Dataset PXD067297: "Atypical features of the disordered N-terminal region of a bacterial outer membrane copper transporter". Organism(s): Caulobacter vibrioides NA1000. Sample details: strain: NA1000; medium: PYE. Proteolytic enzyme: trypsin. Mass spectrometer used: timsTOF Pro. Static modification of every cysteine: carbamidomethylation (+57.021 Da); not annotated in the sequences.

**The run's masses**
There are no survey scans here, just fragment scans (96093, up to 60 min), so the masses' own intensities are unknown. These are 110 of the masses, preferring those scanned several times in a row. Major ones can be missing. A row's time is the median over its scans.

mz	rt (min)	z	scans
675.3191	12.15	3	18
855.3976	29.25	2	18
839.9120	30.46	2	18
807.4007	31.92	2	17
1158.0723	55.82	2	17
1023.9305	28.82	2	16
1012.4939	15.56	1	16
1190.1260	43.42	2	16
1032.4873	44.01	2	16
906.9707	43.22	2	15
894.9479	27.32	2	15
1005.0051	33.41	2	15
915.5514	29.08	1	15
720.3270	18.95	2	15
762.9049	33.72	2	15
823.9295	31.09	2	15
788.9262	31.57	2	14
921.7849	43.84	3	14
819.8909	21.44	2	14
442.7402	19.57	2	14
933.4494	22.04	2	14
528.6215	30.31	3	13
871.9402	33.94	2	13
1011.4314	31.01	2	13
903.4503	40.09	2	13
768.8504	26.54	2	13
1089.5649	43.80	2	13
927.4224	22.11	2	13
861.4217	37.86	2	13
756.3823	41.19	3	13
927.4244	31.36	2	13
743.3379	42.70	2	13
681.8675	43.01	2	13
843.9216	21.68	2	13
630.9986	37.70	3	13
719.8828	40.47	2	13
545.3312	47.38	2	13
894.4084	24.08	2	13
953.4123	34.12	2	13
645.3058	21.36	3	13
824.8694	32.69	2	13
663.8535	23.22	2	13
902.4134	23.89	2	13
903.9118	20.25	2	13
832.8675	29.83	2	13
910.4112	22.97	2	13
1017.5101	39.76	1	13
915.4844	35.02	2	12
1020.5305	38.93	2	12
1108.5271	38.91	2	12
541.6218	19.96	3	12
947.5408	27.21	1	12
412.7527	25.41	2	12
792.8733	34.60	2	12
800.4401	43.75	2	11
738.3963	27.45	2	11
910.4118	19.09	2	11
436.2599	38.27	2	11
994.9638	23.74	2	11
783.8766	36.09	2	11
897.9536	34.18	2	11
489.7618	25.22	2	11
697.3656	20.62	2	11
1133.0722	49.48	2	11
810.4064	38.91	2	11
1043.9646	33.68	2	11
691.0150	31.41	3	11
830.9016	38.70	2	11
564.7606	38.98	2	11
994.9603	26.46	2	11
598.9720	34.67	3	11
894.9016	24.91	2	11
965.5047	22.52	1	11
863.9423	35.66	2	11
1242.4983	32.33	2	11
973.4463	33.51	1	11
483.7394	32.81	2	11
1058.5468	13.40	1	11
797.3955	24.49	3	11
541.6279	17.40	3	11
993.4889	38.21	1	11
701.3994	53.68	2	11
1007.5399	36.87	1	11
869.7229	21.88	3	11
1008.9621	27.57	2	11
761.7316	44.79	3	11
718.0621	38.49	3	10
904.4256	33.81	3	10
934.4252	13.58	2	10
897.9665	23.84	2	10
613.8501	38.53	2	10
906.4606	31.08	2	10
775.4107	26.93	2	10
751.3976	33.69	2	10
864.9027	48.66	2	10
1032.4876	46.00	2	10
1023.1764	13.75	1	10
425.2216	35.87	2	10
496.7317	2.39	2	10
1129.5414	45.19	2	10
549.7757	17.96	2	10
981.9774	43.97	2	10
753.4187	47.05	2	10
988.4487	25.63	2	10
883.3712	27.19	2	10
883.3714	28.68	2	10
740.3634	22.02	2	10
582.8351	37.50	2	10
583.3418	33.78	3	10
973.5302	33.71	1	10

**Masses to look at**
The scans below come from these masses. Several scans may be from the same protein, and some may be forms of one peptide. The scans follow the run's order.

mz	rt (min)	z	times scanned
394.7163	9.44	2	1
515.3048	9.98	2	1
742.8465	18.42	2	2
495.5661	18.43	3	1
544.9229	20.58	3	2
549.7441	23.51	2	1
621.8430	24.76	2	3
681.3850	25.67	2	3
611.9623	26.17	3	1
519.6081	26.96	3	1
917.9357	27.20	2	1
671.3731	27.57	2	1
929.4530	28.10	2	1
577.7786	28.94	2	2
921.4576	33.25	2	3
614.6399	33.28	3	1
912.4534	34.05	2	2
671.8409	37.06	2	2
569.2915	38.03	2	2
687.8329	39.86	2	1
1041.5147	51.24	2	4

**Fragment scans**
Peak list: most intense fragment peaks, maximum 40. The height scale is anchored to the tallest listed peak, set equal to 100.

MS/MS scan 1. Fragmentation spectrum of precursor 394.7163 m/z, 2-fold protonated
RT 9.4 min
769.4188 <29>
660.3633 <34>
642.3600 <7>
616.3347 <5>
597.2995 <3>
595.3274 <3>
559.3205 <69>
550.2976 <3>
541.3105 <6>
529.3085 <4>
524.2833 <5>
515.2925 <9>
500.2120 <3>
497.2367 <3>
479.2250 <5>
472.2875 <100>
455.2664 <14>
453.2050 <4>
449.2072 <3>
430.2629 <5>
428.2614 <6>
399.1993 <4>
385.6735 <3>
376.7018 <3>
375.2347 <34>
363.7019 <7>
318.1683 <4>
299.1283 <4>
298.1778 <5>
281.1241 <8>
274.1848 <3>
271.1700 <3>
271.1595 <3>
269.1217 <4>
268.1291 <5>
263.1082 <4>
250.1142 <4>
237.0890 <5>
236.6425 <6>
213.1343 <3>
Fragment assignments: 274.18 [y2], 375.23 [y3], 472.29 [y4], 559.32 [y5], 660.36 [y6], 455.27 [y4-NH3], 541.31 [y5-H2O], 271.16 [y5-H2O 2+], 642.36 [y6-H2O], 497.24 [b5-H2O], 298.18 [internal PTV]
Top hit: QTSPTVR (prob. 99%)
From: pyridoxal kinase (CCNA_00256, A0A0H3C5I0)

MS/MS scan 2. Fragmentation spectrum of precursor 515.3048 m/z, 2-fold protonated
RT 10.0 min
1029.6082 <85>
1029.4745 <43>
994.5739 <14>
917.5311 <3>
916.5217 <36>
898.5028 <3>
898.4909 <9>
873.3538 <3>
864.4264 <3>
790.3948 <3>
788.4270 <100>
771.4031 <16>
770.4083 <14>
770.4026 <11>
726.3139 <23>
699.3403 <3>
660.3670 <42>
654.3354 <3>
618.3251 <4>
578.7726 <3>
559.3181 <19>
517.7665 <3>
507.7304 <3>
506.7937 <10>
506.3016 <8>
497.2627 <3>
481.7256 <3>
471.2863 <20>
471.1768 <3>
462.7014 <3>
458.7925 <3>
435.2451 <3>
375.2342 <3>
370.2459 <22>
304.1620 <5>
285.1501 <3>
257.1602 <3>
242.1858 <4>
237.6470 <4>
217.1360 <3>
Relative to scan 1, this peptide measures about 241.18 Da heavier. The peaks in common include scan 1's y3, y5 and y6.
Fragment assignments: 375.23 [y3], 559.32 [y5], 660.37 [y6], 788.43 [y7], 916.52 [y8], 242.19 [b2], 370.25 [b3], 471.29 [b4], 257.16 [y2-NH3], 770.41 [y7-H2O], 771.40 [y7-NH3], 898.50 [y8-H2O], 506.30 [parent-H2O 2+], 506.79 [parent-NH3 2+], 1029.61 [parent], 917.53 [y8 isotope]
Top hit: IKQTSPTVR (prob. 99%)
From: pyridoxal kinase (CCNA_00256, A0A0H3C5I0)

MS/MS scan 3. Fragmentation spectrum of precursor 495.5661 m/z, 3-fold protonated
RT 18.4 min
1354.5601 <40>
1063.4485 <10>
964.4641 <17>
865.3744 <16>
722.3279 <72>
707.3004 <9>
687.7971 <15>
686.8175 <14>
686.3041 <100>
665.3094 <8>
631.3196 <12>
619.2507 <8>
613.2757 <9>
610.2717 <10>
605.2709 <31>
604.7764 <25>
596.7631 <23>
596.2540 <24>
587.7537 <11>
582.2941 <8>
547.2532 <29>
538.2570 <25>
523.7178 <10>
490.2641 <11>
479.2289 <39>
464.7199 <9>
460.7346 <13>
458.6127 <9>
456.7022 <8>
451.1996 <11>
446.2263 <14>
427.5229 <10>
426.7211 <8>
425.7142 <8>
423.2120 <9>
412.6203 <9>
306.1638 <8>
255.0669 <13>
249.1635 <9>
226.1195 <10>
Fragment assignments: 479.23 [y4], 665.31 [y5], 722.33 [y6], 425.71 [y7 2+], 964.46 [y8], 547.25 [y9 2+], 604.78 [y10 2+], 686.30 [y11 2+], 538.26 [y9-H2O 2+], 596.25 [y10-NH3 2+], 1354.56 [y11-NH3], 249.16 [a2]
Top hit: IYDENKGWTCAK (prob. 99%)
From: Acyl-CoA dehydrogenase (CCNA_01368, A0A0H3C7R5)

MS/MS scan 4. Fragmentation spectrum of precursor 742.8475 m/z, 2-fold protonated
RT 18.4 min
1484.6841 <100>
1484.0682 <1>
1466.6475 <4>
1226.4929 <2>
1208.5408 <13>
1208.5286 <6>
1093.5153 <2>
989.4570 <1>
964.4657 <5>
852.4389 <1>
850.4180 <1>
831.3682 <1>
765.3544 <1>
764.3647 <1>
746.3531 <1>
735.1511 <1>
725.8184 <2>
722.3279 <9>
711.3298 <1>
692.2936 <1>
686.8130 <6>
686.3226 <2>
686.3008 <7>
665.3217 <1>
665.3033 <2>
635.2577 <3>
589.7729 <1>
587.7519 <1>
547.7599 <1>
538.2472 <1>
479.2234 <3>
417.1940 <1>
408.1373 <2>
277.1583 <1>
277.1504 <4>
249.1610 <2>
Same neutral mass as scan 3, at another charge and at about the same time. The peaks in common include scan 3's y4, y5, y6, y8 and y11 2+.
Fragment assignments: 479.22 [y4], 665.30 [y5], 722.33 [y6], 850.42 [y7], 964.47 [y8], 1093.52 [y9], 1208.54 [y10], 686.30 [y11 2+], 277.16 [b2], 635.26 [b5], 538.25 [y9-H2O 2+], 249.16 [a2], 1484.68 [parent], 408.14 [internal YDE]
Top hit: IYDENKGWTCAK (prob. 99%)
From: Acyl-CoA dehydrogenase (CCNA_01368, A0A0H3C7R5)

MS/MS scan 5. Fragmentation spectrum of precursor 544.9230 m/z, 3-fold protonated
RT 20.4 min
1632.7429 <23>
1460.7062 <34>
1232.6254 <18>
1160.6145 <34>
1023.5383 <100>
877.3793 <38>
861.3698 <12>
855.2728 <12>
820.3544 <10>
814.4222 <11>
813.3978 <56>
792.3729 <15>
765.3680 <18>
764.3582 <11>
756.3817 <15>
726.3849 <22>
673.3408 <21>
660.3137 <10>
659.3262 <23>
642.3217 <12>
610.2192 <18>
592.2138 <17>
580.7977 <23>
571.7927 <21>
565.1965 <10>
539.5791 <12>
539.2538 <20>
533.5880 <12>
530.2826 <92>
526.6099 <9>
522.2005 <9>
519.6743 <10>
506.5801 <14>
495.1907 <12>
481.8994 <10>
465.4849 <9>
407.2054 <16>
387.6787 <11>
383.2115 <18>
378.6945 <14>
Fragment assignments: 383.21 [y3], 530.28 [y4], 659.33 [y5], 756.38 [y6], 378.69 [y6 2+], 813.40 [y7], 407.21 [y7 2+], 1023.54 [y9], 1160.61 [y10], 580.80 [y10 2+], 673.34 [y12 2+], 1460.71 [y13], 506.58 [y14 3+], 610.22 [b6], 820.35 [b8], 877.38 [b9], 571.79 [y10-H2O 2+], 592.21 [b6-H2O], 539.25 [parent-NH3 3+], 1632.74 [parent]
Top hit: DGDNAHPIGPEFAHR (prob. 99%)
From: Acyl-CoA dehydrogenase (CCNA_01368, A0A0H3C7R5)

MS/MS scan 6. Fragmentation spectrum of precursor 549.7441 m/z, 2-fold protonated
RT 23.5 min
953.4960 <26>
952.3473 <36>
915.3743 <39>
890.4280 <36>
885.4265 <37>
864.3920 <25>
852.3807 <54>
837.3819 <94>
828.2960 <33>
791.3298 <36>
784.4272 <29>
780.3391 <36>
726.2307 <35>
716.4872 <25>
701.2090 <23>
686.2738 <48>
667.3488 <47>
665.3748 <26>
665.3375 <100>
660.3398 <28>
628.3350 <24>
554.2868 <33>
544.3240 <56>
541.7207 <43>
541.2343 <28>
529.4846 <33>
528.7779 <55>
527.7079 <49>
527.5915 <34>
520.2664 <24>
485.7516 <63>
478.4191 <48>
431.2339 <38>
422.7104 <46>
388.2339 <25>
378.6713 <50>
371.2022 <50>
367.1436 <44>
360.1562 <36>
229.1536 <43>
Fragment assignments: -
Top hit: unidentified

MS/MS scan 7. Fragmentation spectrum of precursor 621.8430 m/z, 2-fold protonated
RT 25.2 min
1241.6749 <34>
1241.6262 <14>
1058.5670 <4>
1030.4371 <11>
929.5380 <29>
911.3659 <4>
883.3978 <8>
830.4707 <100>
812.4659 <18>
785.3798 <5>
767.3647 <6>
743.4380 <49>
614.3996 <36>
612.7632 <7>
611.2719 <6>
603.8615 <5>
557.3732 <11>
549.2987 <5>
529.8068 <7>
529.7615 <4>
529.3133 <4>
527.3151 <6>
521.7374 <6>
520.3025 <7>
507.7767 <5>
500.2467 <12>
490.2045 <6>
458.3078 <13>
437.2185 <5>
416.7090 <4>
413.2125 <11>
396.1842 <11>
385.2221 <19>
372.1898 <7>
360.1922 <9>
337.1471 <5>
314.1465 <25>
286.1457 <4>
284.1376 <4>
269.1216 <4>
Fragment assignments: 458.31 [y4], 557.37 [y5], 614.40 [y6], 743.44 [y7], 830.47 [y8], 929.54 [y9], 529.31 [y10 2+], 314.15 [b4], 413.21 [b5], 500.25 [b6], 785.38 [b9], 812.47 [y8-H2O], 520.30 [y10-H2O 2+], 549.30 [y11-NH3 2+], 396.18 [b5-NH3], 611.27 [b7-H2O], 767.36 [b9-H2O], 372.19 [internal GQVS]
Top hit: AGGQVSEGVVLAR (prob. 99%)
From: Methylcrotonyl-CoA carboxylase biotin-containing subunit (CCNA_02250, A0A0H3C9X8)

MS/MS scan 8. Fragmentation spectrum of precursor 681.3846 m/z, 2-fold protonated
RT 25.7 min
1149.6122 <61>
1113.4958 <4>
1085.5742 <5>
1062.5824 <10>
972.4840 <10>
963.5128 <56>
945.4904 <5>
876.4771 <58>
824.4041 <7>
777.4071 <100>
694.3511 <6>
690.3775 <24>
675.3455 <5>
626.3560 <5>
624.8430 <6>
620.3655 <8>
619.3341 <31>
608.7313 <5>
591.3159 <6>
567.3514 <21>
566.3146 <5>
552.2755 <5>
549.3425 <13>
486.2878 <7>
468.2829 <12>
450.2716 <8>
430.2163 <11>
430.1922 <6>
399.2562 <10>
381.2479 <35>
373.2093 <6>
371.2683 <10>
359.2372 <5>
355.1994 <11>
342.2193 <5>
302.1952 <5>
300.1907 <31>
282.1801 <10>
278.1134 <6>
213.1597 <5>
Fragment assignments: 619.33 [y6], 690.38 [y7], 777.41 [y8], 876.48 [y9], 963.51 [y10], 1062.58 [y11], 1149.61 [y12], 624.84 [y13 2+], 213.16 [b2], 300.19 [b3], 399.26 [b4], 486.29 [b5], 945.49 [y10-H2O], 282.18 [b3-H2O], 381.25 [b4-H2O], 468.28 [b5-H2O], 567.35 [b6-H2O], 373.21 [internal VSVS]
Top hit: IVSVSVSAGQTVSK (prob. 99%)
From: Methylcrotonyl-CoA carboxylase biotin-containing subunit (CCNA_02250, A0A0H3C9X8)

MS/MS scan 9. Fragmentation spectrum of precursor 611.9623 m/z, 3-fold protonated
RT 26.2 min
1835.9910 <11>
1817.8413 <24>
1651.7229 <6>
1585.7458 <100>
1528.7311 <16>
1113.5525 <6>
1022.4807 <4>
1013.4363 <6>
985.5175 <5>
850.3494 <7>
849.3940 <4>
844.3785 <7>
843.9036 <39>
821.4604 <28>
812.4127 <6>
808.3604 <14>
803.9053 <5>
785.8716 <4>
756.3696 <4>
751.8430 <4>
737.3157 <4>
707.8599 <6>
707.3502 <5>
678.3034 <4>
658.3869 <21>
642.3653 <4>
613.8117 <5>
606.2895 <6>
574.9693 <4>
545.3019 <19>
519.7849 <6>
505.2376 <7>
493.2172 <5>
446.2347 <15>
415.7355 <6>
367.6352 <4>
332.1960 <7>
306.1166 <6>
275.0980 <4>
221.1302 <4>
Fragment assignments: 332.20 [y3], 446.23 [y4], 545.30 [y5], 658.39 [y6], 821.46 [y7], 1113.55 [y9], 707.35 [y12 2+], 1528.73 [y13], 1585.75 [y14], 843.90 [y15 2+], 850.35 [b8], 1013.44 [b9], 751.84 [b13 2+], 844.38 [b15 2+], 221.13 [a2], 606.29 [parent-NH3 3+]
Top hit: FTGDDGKEYYLVNGQK (prob. 99%)
From: Acyl-CoA dehydrogenase (CCNA_01368, A0A0H3C7R5)

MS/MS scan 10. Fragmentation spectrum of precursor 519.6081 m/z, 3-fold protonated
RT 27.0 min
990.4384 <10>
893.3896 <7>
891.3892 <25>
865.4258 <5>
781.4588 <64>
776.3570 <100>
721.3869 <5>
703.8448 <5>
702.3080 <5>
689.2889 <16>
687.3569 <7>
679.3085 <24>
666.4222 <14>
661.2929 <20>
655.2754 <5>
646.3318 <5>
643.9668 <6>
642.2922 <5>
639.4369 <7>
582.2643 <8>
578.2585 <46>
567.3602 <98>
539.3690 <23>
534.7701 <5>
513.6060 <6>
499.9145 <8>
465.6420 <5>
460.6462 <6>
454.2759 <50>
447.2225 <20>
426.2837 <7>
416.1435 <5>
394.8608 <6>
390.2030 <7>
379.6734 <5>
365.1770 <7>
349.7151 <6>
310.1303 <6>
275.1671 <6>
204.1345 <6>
Fragment assignments: 204.13 [y2], 275.17 [y3], 390.20 [y4], 447.22 [y5], 578.26 [y6], 679.31 [y7], 776.36 [y8], 891.39 [y9], 990.44 [y10], 454.28 [b4], 567.36 [b5], 666.42 [b6], 781.46 [b7], 661.29 [y7-H2O], 379.67 [y8-H2O 2+], 426.28 [a4], 539.37 [a5], 513.61 [parent-H2O 3+]
Top hit: RPTVIVDPTMGDAGK (prob. 99%)
From: pyridoxal kinase (CCNA_00256, A0A0H3C5I0)

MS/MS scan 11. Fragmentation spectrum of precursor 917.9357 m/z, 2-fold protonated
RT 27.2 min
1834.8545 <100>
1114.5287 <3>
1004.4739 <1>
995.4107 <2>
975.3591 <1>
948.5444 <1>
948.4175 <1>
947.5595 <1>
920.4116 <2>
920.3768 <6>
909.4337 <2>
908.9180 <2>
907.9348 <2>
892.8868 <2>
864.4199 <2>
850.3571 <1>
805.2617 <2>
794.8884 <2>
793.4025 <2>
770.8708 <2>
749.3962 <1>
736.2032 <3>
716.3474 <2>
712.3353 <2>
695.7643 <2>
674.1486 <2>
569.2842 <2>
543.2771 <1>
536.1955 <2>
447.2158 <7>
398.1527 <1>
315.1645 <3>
Fragment assignments: 447.22 [y4], 1114.53 [y9], 536.20 [b5], 850.36 [b8], 315.16 [y3-NH3], 995.41 [b9-H2O], 908.92 [parent-H2O 2+], 1834.85 [parent]
Top hit: FTGDDGKEYYLVN[Deamidated]GQK (prob. 35%) / none of these (prob. 65%)
From: Acyl-CoA dehydrogenase (CCNA_01368, A0A0H3C7R5), if the peptide is right

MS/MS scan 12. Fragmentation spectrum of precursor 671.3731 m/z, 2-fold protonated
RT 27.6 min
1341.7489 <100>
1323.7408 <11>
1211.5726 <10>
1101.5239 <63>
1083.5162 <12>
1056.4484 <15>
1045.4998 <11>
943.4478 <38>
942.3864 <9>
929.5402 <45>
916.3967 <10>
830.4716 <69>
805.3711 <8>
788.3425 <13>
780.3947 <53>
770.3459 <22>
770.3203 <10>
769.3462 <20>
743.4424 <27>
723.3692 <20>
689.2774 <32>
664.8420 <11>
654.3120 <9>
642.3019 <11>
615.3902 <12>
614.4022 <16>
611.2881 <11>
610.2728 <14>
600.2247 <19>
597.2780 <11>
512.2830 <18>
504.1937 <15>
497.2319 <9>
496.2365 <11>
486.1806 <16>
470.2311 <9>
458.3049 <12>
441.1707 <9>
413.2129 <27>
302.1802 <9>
Relative to scan 7, the neutral mass is about 99.06 Da heavier. Shared peaks include that scan's y4, y6, y7, y8 and y9. Shifted by that mass: that scan's b4 to 413.21 (b5 here), b5 to 512.28 (b6 here).
Fragment assignments: 458.30 [y4], 614.40 [y6], 743.44 [y7], 830.47 [y8], 929.54 [y9], 413.21 [b5], 512.28 [b6], 1341.75 [parent]
Top hit: VAGGQVSEGVVLAR (prob. 90%)
From: Methylcrotonyl-CoA carboxylase biotin-containing subunit (CCNA_02250, A0A0H3C9X8)

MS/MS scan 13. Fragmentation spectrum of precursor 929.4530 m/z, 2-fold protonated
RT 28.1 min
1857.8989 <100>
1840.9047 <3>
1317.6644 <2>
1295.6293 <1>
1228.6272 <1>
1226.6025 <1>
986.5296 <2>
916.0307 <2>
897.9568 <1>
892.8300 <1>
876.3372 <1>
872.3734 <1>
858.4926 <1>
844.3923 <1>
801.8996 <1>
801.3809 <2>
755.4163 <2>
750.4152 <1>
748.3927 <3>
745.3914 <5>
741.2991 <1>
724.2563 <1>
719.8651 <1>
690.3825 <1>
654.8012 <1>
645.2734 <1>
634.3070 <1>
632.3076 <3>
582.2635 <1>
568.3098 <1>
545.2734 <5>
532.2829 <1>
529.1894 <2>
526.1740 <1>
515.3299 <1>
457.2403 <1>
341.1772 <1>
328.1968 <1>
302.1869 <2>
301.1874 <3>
Fragment assignments: 301.19 [y3], 545.27 [y5], 632.31 [y6], 745.39 [y7], 986.53 [y10], 844.39 [y19 2+], 872.37 [b11], 1226.60 [b15], 568.31 [y6-CH4SO], 1295.63 [b16-H2O], 1857.90 [parent]
Top hit: IGGAGEGGASDGAILSPM[Oxidation]PGK (prob. 90%)
From: Methylcrotonyl-CoA carboxylase biotin-containing subunit (CCNA_02250, A0A0H3C9X8)

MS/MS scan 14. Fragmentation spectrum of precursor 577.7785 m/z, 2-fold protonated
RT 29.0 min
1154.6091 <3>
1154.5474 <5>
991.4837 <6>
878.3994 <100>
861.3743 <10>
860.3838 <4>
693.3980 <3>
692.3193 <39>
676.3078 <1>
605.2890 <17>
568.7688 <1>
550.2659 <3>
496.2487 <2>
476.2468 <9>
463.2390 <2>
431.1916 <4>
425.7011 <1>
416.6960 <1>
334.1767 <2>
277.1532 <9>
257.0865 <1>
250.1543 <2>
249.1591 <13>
Fragment assignments: 476.25 [y4], 605.29 [y5], 692.32 [y6], 878.40 [y7], 991.48 [y8], 496.25 [y8 2+], 277.15 [b2], 463.24 [b3], 550.27 [b4], 860.38 [y7-H2O], 861.37 [y7-NH3], 431.19 [y7-NH3 2+], 249.16 [a2], 568.77 [parent-H2O 2+], 1154.55 [parent]
Top hit: YIWSEETAR (prob. 99%)
From: Acyl-CoA dehydrogenase (CCNA_01368, A0A0H3C7R5)

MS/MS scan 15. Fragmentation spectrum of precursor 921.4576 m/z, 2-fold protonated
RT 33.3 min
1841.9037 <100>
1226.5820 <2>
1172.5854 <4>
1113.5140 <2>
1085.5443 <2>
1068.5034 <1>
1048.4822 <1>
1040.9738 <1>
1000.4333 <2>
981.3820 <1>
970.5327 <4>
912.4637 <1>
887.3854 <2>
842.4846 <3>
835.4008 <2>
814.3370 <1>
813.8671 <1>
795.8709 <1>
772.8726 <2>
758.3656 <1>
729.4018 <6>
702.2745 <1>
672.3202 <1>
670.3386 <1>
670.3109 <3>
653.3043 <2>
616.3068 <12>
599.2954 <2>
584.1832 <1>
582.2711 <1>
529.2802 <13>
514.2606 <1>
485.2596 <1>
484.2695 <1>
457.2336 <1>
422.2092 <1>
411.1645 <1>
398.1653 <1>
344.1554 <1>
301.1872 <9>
Against scan 13, the neutral mass is about 15.99 Da lighter. Recurring here: scan 13's b15 and y3. Shifted by that mass: that scan's y5 to 529.28, y6 to 616.31, y7 to 729.40, y10 to 970.53.
Fragment assignments: 301.19 [y3], 529.28 [y5], 616.31 [y6], 729.40 [y7], 842.48 [y8], 970.53 [y10], 1085.54 [y11], 1172.59 [y12], 670.31 [b9], 1000.43 [b13], 1113.51 [b14], 1226.58 [b15], 599.30 [y6-NH3], 670.34 [y15-H2O 2+], 912.46 [parent-H2O 2+], 1841.90 [parent]
Top hit: IGGAGEGGASDGAILSPMPGK (prob. 90%)
From: Methylcrotonyl-CoA carboxylase biotin-containing subunit (CCNA_02250, A0A0H3C9X8)

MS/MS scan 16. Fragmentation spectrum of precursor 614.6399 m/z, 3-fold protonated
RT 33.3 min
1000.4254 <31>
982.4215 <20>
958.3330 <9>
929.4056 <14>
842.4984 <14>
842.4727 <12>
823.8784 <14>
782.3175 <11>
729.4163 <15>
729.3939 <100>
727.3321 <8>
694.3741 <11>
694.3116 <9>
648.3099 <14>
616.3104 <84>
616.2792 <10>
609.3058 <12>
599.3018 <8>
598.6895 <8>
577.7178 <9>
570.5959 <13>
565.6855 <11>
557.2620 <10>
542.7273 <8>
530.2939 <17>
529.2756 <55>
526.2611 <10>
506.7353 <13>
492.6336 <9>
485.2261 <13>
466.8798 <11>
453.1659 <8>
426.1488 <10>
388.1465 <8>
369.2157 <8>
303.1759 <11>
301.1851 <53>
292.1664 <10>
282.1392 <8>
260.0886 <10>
The same neutral mass as scan 15, in a different charge state and at about the same time. The peaks in common include that scan's b13, y3, y5, y6, y7 and y8.
Fragment assignments: 301.19 [y3], 529.28 [y5], 616.31 [y6], 729.39 [y7], 842.47 [y8], 485.23 [b6], 929.41 [b12], 1000.43 [b13], 982.42 [b13-H2O]
Top hit: IGGAGEGGASDGAILSPMPGK (prob. 90%)
From: Methylcrotonyl-CoA carboxylase biotin-containing subunit (CCNA_02250, A0A0H3C9X8)

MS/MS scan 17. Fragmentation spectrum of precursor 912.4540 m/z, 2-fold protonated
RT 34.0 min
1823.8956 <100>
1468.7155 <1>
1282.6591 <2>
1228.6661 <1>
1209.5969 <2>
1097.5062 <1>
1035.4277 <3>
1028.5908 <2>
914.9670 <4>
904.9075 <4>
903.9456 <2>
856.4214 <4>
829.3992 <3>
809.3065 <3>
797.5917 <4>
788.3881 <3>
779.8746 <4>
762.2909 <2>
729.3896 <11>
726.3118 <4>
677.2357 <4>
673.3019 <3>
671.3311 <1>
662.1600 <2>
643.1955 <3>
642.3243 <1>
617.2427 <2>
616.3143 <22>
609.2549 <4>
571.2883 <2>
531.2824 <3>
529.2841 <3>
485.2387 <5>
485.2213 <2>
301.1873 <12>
Fragment assignments: 301.19 [y3], 529.28 [y5], 616.31 [y6], 729.39 [y7], 1282.66 [y14], 1468.72 [y16], 485.24 [b6], 903.95 [parent-NH3 2+], 1823.90 [parent]
Top hit: IGGAGEGGAS[Dehydrated]DGAILSPMPGK (prob. 20%) / IGGAGEGGASD[Dehydrated]GAILSPMPGK (prob. 20%) / none of these (prob. 60%)
The site of the modification is ambiguous.
From: Methylcrotonyl-CoA carboxylase biotin-containing subunit (CCNA_02250, A0A0H3C9X8), if the peptide is right

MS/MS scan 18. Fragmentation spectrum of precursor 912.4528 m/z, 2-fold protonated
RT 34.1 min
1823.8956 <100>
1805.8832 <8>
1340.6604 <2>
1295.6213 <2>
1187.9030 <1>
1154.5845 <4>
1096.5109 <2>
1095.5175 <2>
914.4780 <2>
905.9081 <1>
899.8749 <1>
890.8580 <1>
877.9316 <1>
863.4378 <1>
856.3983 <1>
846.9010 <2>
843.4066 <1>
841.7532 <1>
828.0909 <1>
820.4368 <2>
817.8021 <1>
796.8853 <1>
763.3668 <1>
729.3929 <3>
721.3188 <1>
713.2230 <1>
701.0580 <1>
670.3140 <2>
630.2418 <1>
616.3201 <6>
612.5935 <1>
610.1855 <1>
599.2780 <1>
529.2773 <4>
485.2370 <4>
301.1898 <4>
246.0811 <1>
Fragment assignments: 301.19 [y3], 529.28 [y5], 616.32 [y6], 729.39 [y7], 1154.58 [y12], 763.37 [y17 2+], 485.24 [b6], 599.28 [b8], 670.31 [b9], 1095.52 [b14], 1295.62 [b16], 846.90 [y20-H2O 2+], 721.32 [b10-H2O], 1823.90 [parent]
Top hit: IGGAGEGGAS[Dehydrated]DGAILSPMPGK (prob. 25%) / IGGAGEGGASD[Dehydrated]GAILSPMPGK (prob. 10%) / none of these (prob. 65%)
The site of the modification is ambiguous.
From: Methylcrotonyl-CoA carboxylase biotin-containing subunit (CCNA_02250, A0A0H3C9X8), if the peptide is right

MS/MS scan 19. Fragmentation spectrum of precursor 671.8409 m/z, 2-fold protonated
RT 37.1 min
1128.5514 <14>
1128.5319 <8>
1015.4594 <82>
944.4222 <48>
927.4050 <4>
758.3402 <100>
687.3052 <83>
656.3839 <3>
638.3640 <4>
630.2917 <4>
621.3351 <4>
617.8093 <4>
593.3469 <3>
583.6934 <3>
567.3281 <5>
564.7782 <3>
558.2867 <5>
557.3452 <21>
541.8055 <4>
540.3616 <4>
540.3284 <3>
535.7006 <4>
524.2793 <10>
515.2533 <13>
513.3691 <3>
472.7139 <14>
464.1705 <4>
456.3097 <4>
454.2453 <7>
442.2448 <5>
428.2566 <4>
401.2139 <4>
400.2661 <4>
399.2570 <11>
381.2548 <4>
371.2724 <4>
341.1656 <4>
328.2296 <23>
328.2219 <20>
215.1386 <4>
Fragment assignments: 401.21 [y3], 515.25 [y4], 630.29 [y5], 687.31 [y6], 758.34 [y7], 944.42 [y8], 472.71 [y8 2+], 1015.46 [y9], 1128.55 [y10], 564.78 [y10 2+], 215.14 [b2], 328.22 [b3], 399.26 [b4], 656.38 [b6], 927.41 [y8-NH3], 381.25 [b4-H2O], 567.33 [b5-H2O], 638.36 [b6-H2O], 442.24 [internal LAWA]
Top hit: TLLAWAGDNPER (prob. 99%)
From: GTP cyclohydrolase 1 (folE, Q9AAY3)

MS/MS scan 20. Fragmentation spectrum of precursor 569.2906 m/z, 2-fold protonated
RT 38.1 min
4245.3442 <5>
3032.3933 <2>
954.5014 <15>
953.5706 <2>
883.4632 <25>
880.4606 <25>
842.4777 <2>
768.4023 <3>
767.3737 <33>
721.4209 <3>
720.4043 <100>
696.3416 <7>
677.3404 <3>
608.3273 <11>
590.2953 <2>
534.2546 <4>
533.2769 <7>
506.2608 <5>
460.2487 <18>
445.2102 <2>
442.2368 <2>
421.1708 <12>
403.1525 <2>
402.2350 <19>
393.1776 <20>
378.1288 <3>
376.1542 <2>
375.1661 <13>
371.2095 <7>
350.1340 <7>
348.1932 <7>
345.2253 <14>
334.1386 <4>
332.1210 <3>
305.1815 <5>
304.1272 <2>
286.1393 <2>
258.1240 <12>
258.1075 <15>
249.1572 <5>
Fragment assignments: 305.18 [y3], 402.24 [y4], 533.28 [y5], 696.34 [y6], 767.37 [y7], 880.46 [y8], 258.12 [b2], 371.21 [b3], 348.19 [internal IAY]
Top hit: AWIAYMPTGK (prob. 99%)
From: GTP cyclohydrolase 1 (folE, Q9AAY3)

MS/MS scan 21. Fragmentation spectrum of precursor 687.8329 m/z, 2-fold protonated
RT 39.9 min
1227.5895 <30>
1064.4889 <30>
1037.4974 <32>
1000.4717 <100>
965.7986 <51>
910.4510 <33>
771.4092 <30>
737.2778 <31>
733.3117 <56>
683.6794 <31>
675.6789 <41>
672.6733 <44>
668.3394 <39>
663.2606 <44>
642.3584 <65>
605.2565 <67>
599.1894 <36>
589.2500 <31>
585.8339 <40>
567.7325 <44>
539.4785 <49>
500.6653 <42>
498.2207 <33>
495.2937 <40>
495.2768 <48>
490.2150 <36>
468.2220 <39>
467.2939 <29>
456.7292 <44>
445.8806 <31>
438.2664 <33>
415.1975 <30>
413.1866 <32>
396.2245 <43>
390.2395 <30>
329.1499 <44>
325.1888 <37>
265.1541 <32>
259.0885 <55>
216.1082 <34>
Fragment assignments: 490.22 [y4], 733.31 [y7], 396.22 [b4], 495.29 [b5], 642.36 [b6], 771.41 [b7], 1000.47 [b10], 1227.59 [b12], 259.09 [y2-NH3]
Top hit: GPIQVFEGGDVQE (prob. 99%)
From: Methylcrotonyl-CoA carboxylase biotin-containing subunit (CCNA_02250, A0A0H3C9X8)

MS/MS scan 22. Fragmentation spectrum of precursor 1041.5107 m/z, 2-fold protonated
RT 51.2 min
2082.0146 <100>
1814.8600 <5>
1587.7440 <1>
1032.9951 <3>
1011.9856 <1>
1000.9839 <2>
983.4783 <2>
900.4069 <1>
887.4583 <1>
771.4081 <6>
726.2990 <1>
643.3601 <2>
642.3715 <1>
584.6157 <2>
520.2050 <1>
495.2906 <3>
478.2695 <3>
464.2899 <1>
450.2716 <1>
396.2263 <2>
Against scan 21, this peptide measures about 707.36 Da heavier. Shared peaks include that scan's b4, b5, b6 and b7.
Fragment assignments: 464.29 [y4], 983.48 [y8], 1587.74 [y14], 1814.86 [y16], 396.23 [b4], 495.29 [b5], 642.37 [b6], 771.41 [b7], 478.27 [b5-NH3], 1033.00 [parent-NH3 2+]
Top hit: GPIQVFEGGDVQEFDFVAK (prob. 90%)
From: Methylcrotonyl-CoA carboxylase biotin-containing subunit (CCNA_02250, A0A0H3C9X8)

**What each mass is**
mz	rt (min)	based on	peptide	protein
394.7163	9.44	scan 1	QTSPTVR	pyridoxal kinase (A0A0H3C5I0)
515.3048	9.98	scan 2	IKQTSPTVR	pyridoxal kinase (A0A0H3C5I0)
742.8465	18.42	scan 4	IYDENKGWTCAK	Acyl-CoA dehydrogenase (A0A0H3C7R5)
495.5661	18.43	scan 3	IYDENKGWTCAK	Acyl-CoA dehydrogenase (A0A0H3C7R5)
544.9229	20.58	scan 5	DGDNAHPIGPEFAHR	Acyl-CoA dehydrogenase (A0A0H3C7R5)
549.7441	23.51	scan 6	unlabelled	-
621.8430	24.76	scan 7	AGGQVSEGVVLAR	Methylcrotonyl-CoA carboxylase biotin-containing subunit (A0A0H3C9X8)
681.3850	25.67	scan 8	IVSVSVSAGQTVSK	Methylcrotonyl-CoA carboxylase biotin-containing subunit (A0A0H3C9X8)
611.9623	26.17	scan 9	FTGDDGKEYYLVNGQK	Acyl-CoA dehydrogenase (A0A0H3C7R5)
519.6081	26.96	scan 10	RPTVIVDPTMGDAGK	pyridoxal kinase (A0A0H3C5I0)
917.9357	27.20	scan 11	FTGDDGKEYYLVN[Deamidated]GQK (only a guess)	Acyl-CoA dehydrogenase (A0A0H3C7R5), if the peptide is right
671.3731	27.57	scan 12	VAGGQVSEGVVLAR	Methylcrotonyl-CoA carboxylase biotin-containing subunit (A0A0H3C9X8)
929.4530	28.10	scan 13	IGGAGEGGASDGAILSPM[Oxidation]PGK	Methylcrotonyl-CoA carboxylase biotin-containing subunit (A0A0H3C9X8)
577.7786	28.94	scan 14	YIWSEETAR	Acyl-CoA dehydrogenase (A0A0H3C7R5)
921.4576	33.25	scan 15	IGGAGEGGASDGAILSPMPGK	Methylcrotonyl-CoA carboxylase biotin-containing subunit (A0A0H3C9X8)
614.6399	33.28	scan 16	IGGAGEGGASDGAILSPMPGK	Methylcrotonyl-CoA carboxylase biotin-containing subunit (A0A0H3C9X8)
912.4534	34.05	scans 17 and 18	IGGAGEGGAS[Dehydrated]DGAILSPMPGK (only a guess)	Methylcrotonyl-CoA carboxylase biotin-containing subunit (A0A0H3C9X8), if the peptide is right
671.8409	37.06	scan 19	TLLAWAGDNPER	folE
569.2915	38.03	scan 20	AWIAYMPTGK	folE
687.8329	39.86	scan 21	GPIQVFEGGDVQE	Methylcrotonyl-CoA carboxylase biotin-containing subunit (A0A0H3C9X8)
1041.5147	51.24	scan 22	GPIQVFEGGDVQEFDFVAK	Methylcrotonyl-CoA carboxylase biotin-containing subunit (A0A0H3C9X8)

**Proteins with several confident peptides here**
- Scans 1, 2 and 10: 3 peptides of pyridoxal kinase (CCNA_00256, A0A0H3C5I0). These scans cover residues 112-126 and 270-278 of its 283 residues.
- Scans 3, 4, 5, 9 and 14: 4 peptides of Acyl-CoA dehydrogenase (CCNA_01368, A0A0H3C7R5). These scans cover residues 75-83, 147-162, 232-243 and 358-372 of its 404 residues. Scan 11 may belong here too.
- Scans 7, 8, 12, 13, 15, 16, 21 and 22: 6 peptides of Methylcrotonyl-CoA carboxylase biotin-containing subunit (CCNA_02250, A0A0H3C9X8). These scans cover residues 552-605 and 635-648 of its 654 residues. Scans 17 and 18 may belong here too.
- Scans 19 and 20: 2 peptides of GTP cyclohydrolase 1 (folE, Q9AAY3). These scans cover residues 38-49 and 114-123 of its 212 residues.